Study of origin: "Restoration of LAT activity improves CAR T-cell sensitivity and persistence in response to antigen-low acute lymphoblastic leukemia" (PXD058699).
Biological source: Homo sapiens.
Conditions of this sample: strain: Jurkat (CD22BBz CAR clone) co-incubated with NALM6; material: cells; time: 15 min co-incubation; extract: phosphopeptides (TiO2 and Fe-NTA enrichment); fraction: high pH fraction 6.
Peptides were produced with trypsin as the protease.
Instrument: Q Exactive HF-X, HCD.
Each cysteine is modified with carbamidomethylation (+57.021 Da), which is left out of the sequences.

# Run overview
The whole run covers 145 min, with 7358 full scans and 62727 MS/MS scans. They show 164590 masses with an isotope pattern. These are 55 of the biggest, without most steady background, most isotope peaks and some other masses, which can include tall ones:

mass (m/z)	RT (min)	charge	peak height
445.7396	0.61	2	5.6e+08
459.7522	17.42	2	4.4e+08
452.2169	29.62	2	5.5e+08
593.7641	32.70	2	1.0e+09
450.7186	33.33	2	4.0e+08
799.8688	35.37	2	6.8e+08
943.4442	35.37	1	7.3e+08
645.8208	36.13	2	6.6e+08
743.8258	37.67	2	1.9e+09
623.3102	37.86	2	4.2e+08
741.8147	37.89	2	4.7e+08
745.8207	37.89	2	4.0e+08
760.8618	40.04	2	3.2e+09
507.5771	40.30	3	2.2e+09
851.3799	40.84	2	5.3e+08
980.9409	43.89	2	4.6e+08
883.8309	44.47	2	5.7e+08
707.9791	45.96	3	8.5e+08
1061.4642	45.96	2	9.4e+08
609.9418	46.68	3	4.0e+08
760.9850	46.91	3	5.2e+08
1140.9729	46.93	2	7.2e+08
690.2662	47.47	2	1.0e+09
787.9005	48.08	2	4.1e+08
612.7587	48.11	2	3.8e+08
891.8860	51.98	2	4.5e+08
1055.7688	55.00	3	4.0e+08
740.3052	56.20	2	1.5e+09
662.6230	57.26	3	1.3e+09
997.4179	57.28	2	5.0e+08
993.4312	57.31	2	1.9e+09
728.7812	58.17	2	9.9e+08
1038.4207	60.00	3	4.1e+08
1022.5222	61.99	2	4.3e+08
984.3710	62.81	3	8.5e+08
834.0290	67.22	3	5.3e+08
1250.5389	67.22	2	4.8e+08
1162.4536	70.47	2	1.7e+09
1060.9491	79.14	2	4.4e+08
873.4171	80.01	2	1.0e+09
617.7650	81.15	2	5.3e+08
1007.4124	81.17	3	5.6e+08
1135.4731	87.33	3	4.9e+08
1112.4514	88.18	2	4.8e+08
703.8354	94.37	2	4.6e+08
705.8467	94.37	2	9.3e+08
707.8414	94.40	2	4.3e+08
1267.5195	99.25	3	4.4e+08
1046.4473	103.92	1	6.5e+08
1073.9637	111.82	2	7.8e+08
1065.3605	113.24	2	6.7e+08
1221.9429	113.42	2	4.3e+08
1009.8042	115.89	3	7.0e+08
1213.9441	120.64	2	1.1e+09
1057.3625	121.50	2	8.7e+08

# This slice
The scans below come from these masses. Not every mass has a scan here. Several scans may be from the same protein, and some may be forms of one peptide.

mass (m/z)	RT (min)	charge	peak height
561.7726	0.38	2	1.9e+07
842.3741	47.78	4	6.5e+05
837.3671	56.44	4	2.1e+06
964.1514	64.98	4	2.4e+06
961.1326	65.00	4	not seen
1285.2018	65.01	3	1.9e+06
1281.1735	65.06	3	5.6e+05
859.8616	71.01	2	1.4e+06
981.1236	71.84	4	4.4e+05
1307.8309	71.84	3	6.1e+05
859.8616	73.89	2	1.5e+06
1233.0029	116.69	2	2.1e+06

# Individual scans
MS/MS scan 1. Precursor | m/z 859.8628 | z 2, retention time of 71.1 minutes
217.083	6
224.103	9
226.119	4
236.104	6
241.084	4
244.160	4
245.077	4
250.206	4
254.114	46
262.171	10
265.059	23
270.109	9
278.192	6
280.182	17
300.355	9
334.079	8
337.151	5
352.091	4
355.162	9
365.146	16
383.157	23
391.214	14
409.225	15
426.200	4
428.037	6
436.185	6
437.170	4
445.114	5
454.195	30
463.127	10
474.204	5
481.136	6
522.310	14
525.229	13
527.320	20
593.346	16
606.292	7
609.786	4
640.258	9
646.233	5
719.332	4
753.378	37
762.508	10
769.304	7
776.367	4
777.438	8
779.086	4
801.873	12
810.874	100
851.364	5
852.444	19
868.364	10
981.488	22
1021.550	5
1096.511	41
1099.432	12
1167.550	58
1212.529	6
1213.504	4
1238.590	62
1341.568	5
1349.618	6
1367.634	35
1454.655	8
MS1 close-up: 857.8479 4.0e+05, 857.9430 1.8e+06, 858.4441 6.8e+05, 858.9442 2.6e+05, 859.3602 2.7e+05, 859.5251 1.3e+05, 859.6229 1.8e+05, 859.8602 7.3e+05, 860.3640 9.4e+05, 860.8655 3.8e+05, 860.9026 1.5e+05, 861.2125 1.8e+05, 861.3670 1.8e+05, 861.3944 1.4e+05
Rank 1: S[Phospho]PSEAADEVCALEEK[Label:2H(4)]
Estimated confidence: 99%
Source protein: Ran-binding protein 3 (RANBP3, Q9H6Z4)
Explained peaks: y2 +EK[Label:2H(4)] at 280.18; y3 +E at 409.23; y4 +L at 522.31; y5 +A at 593.35; y6 +C at 753.38; y7 +V at 852.44; y8 +E at 981.49; y9 +D at 1096.51; y10 +A at 1167.55; y11 +A at 1238.59; y12 +E at 1367.63; y13 +S at 1454.66; y14^2 +P at 776.37; b2 +S[Phospho]P at 265.06; b3 +S at 352.09; b4 +E at 481.14; y2-H2O at 262.17; y3-H2O at 391.21; y12-H2O at 1349.62; y13-NH3^2 at 719.33; b3-H3PO4 at 254.11; b3-H2O at 334.08; b4-H3PO4 at 383.16; b4-H2O at 463.13; b5-H3PO4 at 454.20; b6-H3PO4 at 525.23; b7-H3PO4 at 640.26; b8-H3PO4 at 769.30; b9-H3PO4 at 868.36; b11-H3PO4 at 1099.43; b12-H3PO4 at 1212.53; b13-H3PO4 at 1341.57; prec-H3PO4^2 at 810.87; int. SE at 217.08; int. DE at 245.08; int. CALE at 474.20

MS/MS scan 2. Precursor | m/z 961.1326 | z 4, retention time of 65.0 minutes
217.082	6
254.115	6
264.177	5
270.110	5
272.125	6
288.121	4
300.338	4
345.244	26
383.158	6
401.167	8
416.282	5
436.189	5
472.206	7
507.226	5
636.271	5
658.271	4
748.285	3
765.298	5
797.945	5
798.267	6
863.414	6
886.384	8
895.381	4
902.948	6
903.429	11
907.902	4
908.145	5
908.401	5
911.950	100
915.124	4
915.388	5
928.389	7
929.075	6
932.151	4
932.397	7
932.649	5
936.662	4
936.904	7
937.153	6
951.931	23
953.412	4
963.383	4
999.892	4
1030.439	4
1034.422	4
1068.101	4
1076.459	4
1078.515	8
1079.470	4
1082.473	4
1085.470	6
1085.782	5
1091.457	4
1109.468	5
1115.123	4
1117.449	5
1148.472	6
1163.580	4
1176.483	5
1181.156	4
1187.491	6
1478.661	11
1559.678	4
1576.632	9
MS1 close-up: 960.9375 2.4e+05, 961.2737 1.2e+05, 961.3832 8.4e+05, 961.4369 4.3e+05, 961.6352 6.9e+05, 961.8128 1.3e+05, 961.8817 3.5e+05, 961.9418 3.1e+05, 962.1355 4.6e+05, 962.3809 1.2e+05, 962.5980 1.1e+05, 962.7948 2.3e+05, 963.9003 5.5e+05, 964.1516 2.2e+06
Rank 1: SPSEAADEVCALEEKEPQKNES[Phospho]SNAS[Phospho]EEEACEK
Estimated confidence: 45%
Could also be: SPSEAADEVCALEEKEPQKNESS[Phospho]NAS[Phospho]EEEACEK, probability 40%; none of these, probability 15%
The peaks do not settle the modification site.
Source protein: Ran-binding protein 3 (RANBP3, Q9H6Z4)
Explained peaks (top candidate): y3 +CEK at 436.19; y4 +A at 507.23; y4^2 at 254.12; y5 +E at 636.27; y6 +E at 765.30; y6^2 at 383.16; b3 +SPS at 272.13; b4 +E at 401.17; b5 +A at 472.21; b7 +AD at 658.27; b9 +EV at 886.38; b11 +CA at 1117.45; y6-NH3 at 748.29; y8-H3PO4 at 963.38; y9-H3PO4 at 1034.42; y10-H3PO4 at 1148.47; y17-H3PO4^2 at 999.89

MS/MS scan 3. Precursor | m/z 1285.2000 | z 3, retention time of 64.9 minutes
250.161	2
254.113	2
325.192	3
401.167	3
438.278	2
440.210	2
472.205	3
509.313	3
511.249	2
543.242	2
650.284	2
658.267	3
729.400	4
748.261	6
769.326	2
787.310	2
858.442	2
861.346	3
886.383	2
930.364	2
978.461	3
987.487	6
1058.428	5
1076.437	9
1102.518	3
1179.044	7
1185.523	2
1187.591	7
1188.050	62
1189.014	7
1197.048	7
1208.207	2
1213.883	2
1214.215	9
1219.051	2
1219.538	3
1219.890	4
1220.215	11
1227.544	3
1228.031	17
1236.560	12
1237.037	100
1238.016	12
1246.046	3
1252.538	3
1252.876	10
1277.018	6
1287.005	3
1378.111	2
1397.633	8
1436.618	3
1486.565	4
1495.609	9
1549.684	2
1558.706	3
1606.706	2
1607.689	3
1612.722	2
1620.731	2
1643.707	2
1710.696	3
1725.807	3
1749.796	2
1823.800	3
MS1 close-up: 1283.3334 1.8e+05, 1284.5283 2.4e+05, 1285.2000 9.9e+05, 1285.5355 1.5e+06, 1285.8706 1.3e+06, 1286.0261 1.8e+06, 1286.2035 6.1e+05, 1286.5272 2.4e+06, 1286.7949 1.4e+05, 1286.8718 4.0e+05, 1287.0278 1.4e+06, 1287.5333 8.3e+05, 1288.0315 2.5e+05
Rank 1: SPSEAADEVCALEEK[Label:2H(4)]EPQK[Label:2H(4)]NESS[Phospho]NAS[Phospho]EEEACEK[Label:2H(4)]
Estimated confidence: 35%
Could also be: SPSEAADEVCALEEK[Label:2H(4)]EPQK[Label:2H(4)]NES[Phospho]SNAS[Phospho]EEEACEK[Label:2H(4)], probability 30%; SPSEAADEVCALEEK[Label:2H(4)]EPQK[Label:2H(4)]NES[Phospho]S[Phospho]NASEEEACEK[Label:2H(4)], probability 20%
The peaks do not settle the modification site.
Source protein: Ran-binding protein 3 (RANBP3, Q9H6Z4)
Explained peaks (top candidate): y3 +CEK[Label:2H(4)] at 440.21; y4 +A at 511.25; y6 +EE at 769.33; b4 at 401.17; b5 +A at 472.21; b6 +A at 543.24; b7 +D at 658.27; b8 +E at 787.31; b9 +V at 886.38; b15 at 1620.73; b16 +E at 1749.80; b22^2 at 1219.05; y26-H3PO4^2 at 1549.68; b3-H2O at 254.11; b20-NH3^2 at 1102.52; prec-H3PO4^3 at 1252.54; prec-H3PO4^3+i at 1252.88

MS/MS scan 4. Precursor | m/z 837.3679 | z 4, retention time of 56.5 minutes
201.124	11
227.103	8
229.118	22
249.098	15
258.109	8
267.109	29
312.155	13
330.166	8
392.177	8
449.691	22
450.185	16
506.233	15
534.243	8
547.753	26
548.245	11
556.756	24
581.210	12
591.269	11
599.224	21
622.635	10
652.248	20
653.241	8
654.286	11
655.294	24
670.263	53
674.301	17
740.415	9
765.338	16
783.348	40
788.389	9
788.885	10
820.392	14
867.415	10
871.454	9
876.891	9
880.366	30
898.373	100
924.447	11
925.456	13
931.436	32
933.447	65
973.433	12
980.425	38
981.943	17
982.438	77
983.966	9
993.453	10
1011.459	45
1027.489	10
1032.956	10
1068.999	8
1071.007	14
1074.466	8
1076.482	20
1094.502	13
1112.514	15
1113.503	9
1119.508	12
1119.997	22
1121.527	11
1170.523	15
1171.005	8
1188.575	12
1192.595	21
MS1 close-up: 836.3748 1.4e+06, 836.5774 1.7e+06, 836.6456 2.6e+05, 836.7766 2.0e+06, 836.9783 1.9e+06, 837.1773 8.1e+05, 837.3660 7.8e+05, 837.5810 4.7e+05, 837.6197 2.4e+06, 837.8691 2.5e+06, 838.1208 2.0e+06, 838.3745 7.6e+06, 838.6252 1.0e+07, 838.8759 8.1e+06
Rank 1: EHSNMAIDLTSSTPNGQHAS[Phospho]PSHMTSTNSVK
Estimated confidence: 85%
Could also be: none of these, probability 15%
Source protein: Zinc finger protein Helios (IKZF2, Q9UKS7)
Explained peaks: y11 at 1188.58; y18^2 at 980.43; y20^2 +ST at 1074.47; b2 +EH at 267.11; b5 +SNM at 599.22; b6 +A at 670.26; b7 +I at 783.35; b7^2 at 392.18; b8 +D at 898.37; b8^2 at 449.69; b9 +L at 1011.46; b9^2 at 506.23; b10 +T at 1112.51; b10^2 at 556.76; y18-H3PO4^2 at 931.44; y21-H3PO4^2 at 1069.00; y22-H3PO4^2 at 1119.51; b2-H2O at 249.10; b5-H2O at 581.21; b6-H2O at 652.25; b6-NH3 at 653.24; b7-H2O at 765.34; b8-H2O at 880.37; b9-H2O at 993.45; b10-H2O at 1094.50; b10-H2O^2 at 547.75; b10-NH3^2 at 548.25; b11-H2O^2 at 591.27; int. ID-CO at 201.12; int. ID at 229.12; int. DLT-H2O at 312.16; int. DLT at 330.17; int. PNGQH at 534.24

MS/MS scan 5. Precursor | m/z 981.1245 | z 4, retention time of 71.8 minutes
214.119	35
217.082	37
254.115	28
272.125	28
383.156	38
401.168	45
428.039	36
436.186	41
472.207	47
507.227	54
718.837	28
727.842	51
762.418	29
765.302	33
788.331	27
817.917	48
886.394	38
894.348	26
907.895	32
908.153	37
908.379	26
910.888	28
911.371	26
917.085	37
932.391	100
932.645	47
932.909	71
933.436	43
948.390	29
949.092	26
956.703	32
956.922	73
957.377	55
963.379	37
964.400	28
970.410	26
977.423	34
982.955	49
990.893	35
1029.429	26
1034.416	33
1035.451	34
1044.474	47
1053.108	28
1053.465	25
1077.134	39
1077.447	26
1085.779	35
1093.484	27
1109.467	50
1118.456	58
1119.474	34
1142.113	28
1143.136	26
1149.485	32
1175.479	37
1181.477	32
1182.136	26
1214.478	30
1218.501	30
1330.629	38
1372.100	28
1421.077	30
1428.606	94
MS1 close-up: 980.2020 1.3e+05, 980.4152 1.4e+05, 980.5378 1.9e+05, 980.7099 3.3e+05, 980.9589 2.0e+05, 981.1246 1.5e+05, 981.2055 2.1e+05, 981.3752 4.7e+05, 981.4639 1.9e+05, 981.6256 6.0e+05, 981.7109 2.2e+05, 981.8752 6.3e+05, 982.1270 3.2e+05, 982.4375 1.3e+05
Rank 1: SPSEAADEVCALEEKEPQKNES[Phospho]S[Phospho]NAS[Phospho]EEEACEK
Estimated confidence: 70%
Could also be: none of these, probability 30%
Source protein: Ran-binding protein 3 (RANBP3, Q9H6Z4), if the peptide is right
Explained peaks: y3 +CEK at 436.19; y4 +A at 507.23; y4^2 at 254.12; y6 +EE at 765.30; y6^2 at 383.16; y7 +E at 894.35; b3 +SPS at 272.13; b4 +E at 401.17; b5 +A at 472.21; b9 at 886.39; y8-H3PO4 at 963.38; y9-H3PO4 at 1034.42; b18-NH3^2 at 977.42

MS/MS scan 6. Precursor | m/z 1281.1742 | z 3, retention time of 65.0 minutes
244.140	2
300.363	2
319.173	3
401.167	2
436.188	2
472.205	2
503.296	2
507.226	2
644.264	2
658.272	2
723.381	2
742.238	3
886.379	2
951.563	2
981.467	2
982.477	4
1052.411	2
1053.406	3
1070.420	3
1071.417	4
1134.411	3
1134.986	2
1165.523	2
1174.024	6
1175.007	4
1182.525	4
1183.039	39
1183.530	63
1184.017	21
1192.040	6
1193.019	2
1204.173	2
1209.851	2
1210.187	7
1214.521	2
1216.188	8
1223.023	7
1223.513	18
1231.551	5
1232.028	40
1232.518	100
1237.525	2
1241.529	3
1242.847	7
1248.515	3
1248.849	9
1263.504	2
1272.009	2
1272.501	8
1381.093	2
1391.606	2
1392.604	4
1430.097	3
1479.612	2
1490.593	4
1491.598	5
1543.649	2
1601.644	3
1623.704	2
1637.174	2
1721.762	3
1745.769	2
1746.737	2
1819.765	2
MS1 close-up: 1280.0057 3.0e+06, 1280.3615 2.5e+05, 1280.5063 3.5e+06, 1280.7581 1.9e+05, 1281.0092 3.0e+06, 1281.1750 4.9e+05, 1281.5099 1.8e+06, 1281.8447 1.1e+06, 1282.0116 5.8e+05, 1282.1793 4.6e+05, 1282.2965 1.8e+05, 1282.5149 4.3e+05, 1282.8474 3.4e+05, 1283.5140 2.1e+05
Rank 1: SPSEAADEVCALEEKEPQKNES[Phospho]S[Phospho]NASEEEACEK
Estimated confidence: 45%
Could also be: SPSEAADEVCALEEKEPQKNES[Phospho]SNAS[Phospho]EEEACEK, probability 20%; SPSEAADEVCALEEKEPQKNESS[Phospho]NAS[Phospho]EEEACEK, probability 20%
The peaks do not settle the modification site.
Source protein: Ran-binding protein 3 (RANBP3, Q9H6Z4)
Explained peaks (top candidate): y3 +CEK at 436.19; y4 +A at 507.23; y9 at 1052.41; b4 at 401.17; b5 +A at 472.21; b7 +AD at 658.27; b9 +EV at 886.38; b16 at 1745.77; y26-H3PO4^2 at 1543.65; prec-H3PO4^3 at 1248.52; prec-H3PO4^3+i at 1248.85

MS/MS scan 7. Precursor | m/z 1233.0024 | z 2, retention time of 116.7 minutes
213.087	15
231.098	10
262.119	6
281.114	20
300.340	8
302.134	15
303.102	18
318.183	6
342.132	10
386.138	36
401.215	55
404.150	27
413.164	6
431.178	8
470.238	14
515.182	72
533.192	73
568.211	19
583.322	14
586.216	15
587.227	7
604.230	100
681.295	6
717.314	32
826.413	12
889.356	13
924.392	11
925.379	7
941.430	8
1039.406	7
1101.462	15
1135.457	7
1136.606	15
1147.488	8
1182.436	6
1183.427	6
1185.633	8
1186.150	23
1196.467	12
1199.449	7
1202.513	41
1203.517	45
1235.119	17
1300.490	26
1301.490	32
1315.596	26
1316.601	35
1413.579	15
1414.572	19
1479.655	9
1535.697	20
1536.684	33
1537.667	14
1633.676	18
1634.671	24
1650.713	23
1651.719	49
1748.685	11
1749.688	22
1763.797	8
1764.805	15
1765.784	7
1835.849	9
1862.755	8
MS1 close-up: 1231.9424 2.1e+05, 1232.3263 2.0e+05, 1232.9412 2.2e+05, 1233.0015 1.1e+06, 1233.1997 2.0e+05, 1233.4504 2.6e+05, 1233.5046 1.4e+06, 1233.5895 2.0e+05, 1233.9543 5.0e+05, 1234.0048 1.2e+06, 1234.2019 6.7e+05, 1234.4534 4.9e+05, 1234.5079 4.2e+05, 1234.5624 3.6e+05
Rank 1: [Acetyl]-METEAIDGYITCDNELS[Phospho]PER
Estimated confidence: 99%
Source protein: Zinc finger protein Helios (IKZF2, Q9UKS7)
Explained peaks: y3 +PER at 401.22; y4 +S[Phospho] at 568.21; y5 +L at 681.30; y7 +NE at 924.39; y8 +D at 1039.41; y9 +C at 1199.45; y10 +T at 1300.49; y11 +I at 1413.58; y13 +GY at 1633.68; y14 +D at 1748.69; b2 +[Acetyl]-ME at 303.10; b3 +T at 404.15; b4 +E at 533.19; b5 +A at 604.23; b6 +I at 717.31; b8 +DG at 889.36; y4-H3PO4 at 470.24; y5-H3PO4 at 583.32; y7-H3PO4 at 826.41; y8-H3PO4 at 941.43; y9-H3PO4 at 1101.46; y9-NH3 at 1182.44; y10-H3PO4 at 1202.51; y11-H3PO4 at 1315.60; y13-H3PO4 at 1535.70; y14-H3PO4 at 1650.71; y15-H3PO4 at 1763.80; b3-H2O at 386.14; b4-H2O at 515.18; b5-H2O at 586.22; b10-H2O at 1147.49; int. ET-H2O at 213.09; int. ET at 231.10; int. TEA at 302.13; int. ETEA at 431.18; y10-H3PO4+i at 1203.52; y10+i at 1301.49; y11-H3PO4+i at 1316.60; y11+i at 1414.57; y13+i at 1634.67; y14+i at 1749.69; y15-H3PO4+i at 1764.81

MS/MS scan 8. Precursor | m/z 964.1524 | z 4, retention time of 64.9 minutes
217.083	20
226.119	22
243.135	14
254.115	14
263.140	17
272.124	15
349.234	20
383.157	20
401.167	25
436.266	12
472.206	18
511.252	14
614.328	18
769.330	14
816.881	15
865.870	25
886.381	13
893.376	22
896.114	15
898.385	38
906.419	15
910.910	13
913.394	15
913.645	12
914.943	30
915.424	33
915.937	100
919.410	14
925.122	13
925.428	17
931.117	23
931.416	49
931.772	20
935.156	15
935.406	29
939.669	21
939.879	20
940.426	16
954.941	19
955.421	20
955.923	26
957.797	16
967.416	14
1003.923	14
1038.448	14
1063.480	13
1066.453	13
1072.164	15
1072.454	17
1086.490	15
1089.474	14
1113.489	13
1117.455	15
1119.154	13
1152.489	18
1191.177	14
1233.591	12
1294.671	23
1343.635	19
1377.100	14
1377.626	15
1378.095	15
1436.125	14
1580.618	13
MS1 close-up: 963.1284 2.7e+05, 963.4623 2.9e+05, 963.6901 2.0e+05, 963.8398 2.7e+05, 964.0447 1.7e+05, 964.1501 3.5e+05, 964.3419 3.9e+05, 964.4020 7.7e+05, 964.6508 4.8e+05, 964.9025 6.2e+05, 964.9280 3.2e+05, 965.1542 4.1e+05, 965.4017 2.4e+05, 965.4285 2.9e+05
Rank 1: SPSEAADEVCALEEK[Label:2H(4)]EPQK[Label:2H(4)]NES[Phospho]SNAS[Phospho]EEEACEK[Label:2H(4)]
Estimated confidence: 50%
Could also be: SPSEAADEVCALEEK[Label:2H(4)]EPQK[Label:2H(4)]NESS[Phospho]NAS[Phospho]EEEACEK[Label:2H(4)], probability 30%; SPSEAADEVCALEEK[Label:2H(4)]EPQK[Label:2H(4)]NES[Phospho]S[Phospho]NASEEEACEK[Label:2H(4)], probability 5%
The peaks do not settle the modification site.
Source protein: Ran-binding protein 3 (RANBP3, Q9H6Z4)
Explained peaks (top candidate): y4 at 511.25; y6 +EE at 769.33; y7 +E at 898.39; b3 +SPS at 272.12; b4 +E at 401.17; b5 +A at 472.21; b9 at 886.38; b11 +CA at 1117.46; y8-H3PO4 at 967.42; y9-H3PO4 at 1038.45; y10-H3PO4 at 1152.49; y17-H3PO4^2 at 1003.92; b3-H2O at 254.12; b4-H2O at 383.16; prec-H3PO4^4 at 939.67

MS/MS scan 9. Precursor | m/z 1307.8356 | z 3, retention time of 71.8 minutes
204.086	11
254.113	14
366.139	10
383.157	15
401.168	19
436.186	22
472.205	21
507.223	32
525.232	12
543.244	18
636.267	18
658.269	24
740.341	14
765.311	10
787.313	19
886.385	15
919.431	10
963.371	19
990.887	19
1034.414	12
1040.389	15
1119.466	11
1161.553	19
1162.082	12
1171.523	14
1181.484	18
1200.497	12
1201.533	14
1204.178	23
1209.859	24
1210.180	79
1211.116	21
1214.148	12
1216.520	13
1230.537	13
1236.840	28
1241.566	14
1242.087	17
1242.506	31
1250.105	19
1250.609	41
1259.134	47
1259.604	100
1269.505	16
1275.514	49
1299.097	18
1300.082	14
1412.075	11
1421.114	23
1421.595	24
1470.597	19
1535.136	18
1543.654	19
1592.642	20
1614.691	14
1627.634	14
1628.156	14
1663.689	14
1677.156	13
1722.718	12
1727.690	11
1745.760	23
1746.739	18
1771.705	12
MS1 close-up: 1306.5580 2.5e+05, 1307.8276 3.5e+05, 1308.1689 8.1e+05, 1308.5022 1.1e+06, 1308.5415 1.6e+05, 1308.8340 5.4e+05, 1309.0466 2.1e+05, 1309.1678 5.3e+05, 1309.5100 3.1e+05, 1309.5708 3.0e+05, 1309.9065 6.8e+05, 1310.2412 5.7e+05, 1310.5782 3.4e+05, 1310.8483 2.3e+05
Rank 1: SPSEAADEVCALEEKEPQKNES[Phospho]S[Phospho]NAS[Phospho]EEEACEK
Estimated confidence: 85%
Could also be: none of these, probability 15%
Source protein: Ran-binding protein 3 (RANBP3, Q9H6Z4)
Explained peaks: y3 +CEK at 436.19; y4 +A at 507.22; y4^2 at 254.11; y5 +E at 636.27; y6 +E at 765.31; y6^2 at 383.16; b4 at 401.17; b5 +A at 472.21; b6 +A at 543.24; b7 +D at 658.27; b8 +E at 787.31; b9 +V at 886.39; b12 +CAL at 1230.54; b16 at 1745.76; b21^2 at 1171.52; y8-H3PO4 at 963.37; y9-H3PO4 at 1034.41; b6-H2O at 525.23; b14-H2O at 1470.60

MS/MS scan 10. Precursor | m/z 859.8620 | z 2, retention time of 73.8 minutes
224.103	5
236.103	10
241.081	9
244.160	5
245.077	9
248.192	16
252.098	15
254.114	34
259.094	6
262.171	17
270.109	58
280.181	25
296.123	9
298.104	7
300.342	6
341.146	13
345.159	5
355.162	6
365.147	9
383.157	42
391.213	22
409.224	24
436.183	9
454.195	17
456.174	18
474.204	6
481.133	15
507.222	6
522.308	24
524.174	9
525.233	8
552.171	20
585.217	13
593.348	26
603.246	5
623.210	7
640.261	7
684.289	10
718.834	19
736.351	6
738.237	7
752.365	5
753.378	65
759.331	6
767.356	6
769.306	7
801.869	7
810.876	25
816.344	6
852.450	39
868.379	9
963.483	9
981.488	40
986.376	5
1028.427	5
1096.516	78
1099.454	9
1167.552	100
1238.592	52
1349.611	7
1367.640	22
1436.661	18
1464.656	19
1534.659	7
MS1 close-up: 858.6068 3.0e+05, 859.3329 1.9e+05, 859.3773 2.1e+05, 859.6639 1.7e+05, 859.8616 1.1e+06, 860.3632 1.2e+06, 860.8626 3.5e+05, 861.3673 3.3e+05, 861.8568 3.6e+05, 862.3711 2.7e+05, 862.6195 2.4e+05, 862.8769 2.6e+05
The same precursor as scan 1, but 3 min later. A modification may sit on another residue here, which would move the fragments between the two sites. Recurring here: scan 1's y5, y6, y7, y8, y9, y10, y11 and y12.
Rank 1: SPS[Phospho]EAADEVCALEEK[Label:2H(4)]
Estimated confidence: 98%
Source protein: Ran-binding protein 3 (RANBP3, Q9H6Z4)
Explained peaks: y2 +EK[Label:2H(4)] at 280.18; y3 +E at 409.22; y4 +L at 522.31; y5 +A at 593.35; y6 +C at 753.38; y7 +V at 852.45; y8 +E at 981.49; y9 +D at 1096.52; y10 +A at 1167.55; y11 +A at 1238.59; y12 +E at 1367.64; y14^2 +PS[Phospho] at 816.34; b4 at 481.13; b5 +A at 552.17; b6 +A at 623.21; b7 +D at 738.24; y2-H2O at 262.17; y3-H2O at 391.21; y6-NH3 at 736.35; y8-H2O at 963.48; y12-H2O at 1349.61; y13-H3PO4 at 1436.66; y13-H3PO4^2 at 718.83; y14-H3PO4^2 at 767.36; b3-H3PO4 at 254.11; b4-H3PO4 at 383.16; b5-H3PO4 at 454.20; b6-H3PO4 at 525.23; b7-H3PO4 at 640.26; b8-H3PO4 at 769.31; b9-H3PO4 at 868.38; a5 at 524.17; prec-H3PO4^2 at 810.88; int. EE-H2O at 241.08; int. DE at 245.08; int. EE at 259.09; int. CAL at 345.16; int. CALE at 474.20

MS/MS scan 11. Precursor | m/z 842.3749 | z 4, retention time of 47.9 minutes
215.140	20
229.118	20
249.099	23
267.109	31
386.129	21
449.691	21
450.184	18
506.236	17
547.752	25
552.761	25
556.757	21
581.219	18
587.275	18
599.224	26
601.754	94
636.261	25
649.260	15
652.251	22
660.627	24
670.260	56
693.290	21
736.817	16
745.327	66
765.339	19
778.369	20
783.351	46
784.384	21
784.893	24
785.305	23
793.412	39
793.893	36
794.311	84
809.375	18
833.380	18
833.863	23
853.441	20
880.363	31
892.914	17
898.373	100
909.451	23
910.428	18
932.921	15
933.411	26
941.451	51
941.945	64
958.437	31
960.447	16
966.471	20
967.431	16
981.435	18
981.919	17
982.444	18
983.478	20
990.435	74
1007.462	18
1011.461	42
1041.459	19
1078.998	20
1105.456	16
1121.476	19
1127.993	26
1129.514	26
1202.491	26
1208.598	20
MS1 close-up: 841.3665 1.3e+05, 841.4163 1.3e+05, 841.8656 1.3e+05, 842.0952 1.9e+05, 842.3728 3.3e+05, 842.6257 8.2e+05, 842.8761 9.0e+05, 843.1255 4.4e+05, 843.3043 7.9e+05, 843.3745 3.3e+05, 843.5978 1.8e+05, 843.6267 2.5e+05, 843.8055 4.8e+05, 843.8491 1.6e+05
Compared with scan 4, this peptide measures about 20.03 Da heavier. Recurring here: scan 4's b5, b6, b7, b8, b8^2, b9, b9^2 and b10^2. Moved by the same mass, divided by the ion's charge: that scan's y11 to 1208.60, y18^2 to 990.44.
Rank 1: EHSNMAIDLTSSTPNGQHAS[Phospho]PSHM[Oxidation]TSTNSVK[Label:2H(4)]
Estimated confidence: 85%
Could also be: none of these, probability 15%
Source protein: Zinc finger protein Helios (IKZF2, Q9UKS7)
Explained peaks: y11 at 1208.60; y18^2 at 990.44; y18^3 at 660.63; y21^2 +SST at 1127.99; b2 +EH at 267.11; b5 +SNM at 599.22; b6 +A at 670.26; b7 +I at 783.35; b8 +D at 898.37; b8^2 at 449.69; b9 +L at 1011.46; b9^2 at 506.24; b10^2 +T at 556.76; y17-H3PO4^2 at 892.91; y18-H3PO4^2 at 941.45; y18-CH4SO^2 at 958.44; y18-H2O^2 at 981.44; y18-NH3^2 at 981.92; y21-H3PO4^2 at 1079.00; y22-H3PO4^2 at 1129.51; b2-H2O at 249.10; b5-H2O at 581.22; b6-H2O at 652.25; b7-H2O at 765.34; b8-H2O at 880.36; b10-H2O^2 at 547.75; int. LT at 215.14; int. ID at 229.12; y18-H3PO4^2+i at 941.95

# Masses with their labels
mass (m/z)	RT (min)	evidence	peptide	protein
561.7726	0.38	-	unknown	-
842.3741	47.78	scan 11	EHSNMAIDLTSSTPNGQHAS[Phospho]PSHM[Oxidation]TSTNSVK[Label:2H(4)]	IKZF2
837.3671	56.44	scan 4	EHSNMAIDLTSSTPNGQHAS[Phospho]PSHMTSTNSVK	IKZF2
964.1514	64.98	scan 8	SPSEAADEVCALEEK[Label:2H(4)]EPQK[Label:2H(4)]NES[Phospho]SNAS[Phospho]EEEACEK[Label:2H(4)] (site uncertain)	RANBP3
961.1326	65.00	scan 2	SPSEAADEVCALEEKEPQKNES[Phospho]SNAS[Phospho]EEEACEK (site uncertain)	RANBP3
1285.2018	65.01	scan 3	SPSEAADEVCALEEK[Label:2H(4)]EPQK[Label:2H(4)]NESS[Phospho]NAS[Phospho]EEEACEK[Label:2H(4)] (site uncertain)	RANBP3
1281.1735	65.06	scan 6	SPSEAADEVCALEEKEPQKNES[Phospho]S[Phospho]NASEEEACEK (site uncertain)	RANBP3
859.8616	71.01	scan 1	S[Phospho]PSEAADEVCALEEK[Label:2H(4)]	RANBP3
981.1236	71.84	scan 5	SPSEAADEVCALEEKEPQKNES[Phospho]S[Phospho]NAS[Phospho]EEEACEK (uncertain)	RANBP3, if the peptide is right
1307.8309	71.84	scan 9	SPSEAADEVCALEEKEPQKNES[Phospho]S[Phospho]NAS[Phospho]EEEACEK	RANBP3
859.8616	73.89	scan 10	SPS[Phospho]EAADEVCALEEK[Label:2H(4)]	RANBP3
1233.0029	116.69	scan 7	[Acetyl]-METEAIDGYITCDNELS[Phospho]PER	IKZF2

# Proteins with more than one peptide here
- Scans 1, 2, 3, 6, 8, 9 and 10: 2 peptides of Ran-binding protein 3 (RANBP3, Q9H6Z4). These scans cover residues 219-251 of its 567 residues. Scan 5 may belong here too.
- Scans 4, 7 and 11: 2 peptides of Zinc finger protein Helios (IKZF2, Q9UKS7). These scans cover residues 1-51 of its 526 residues.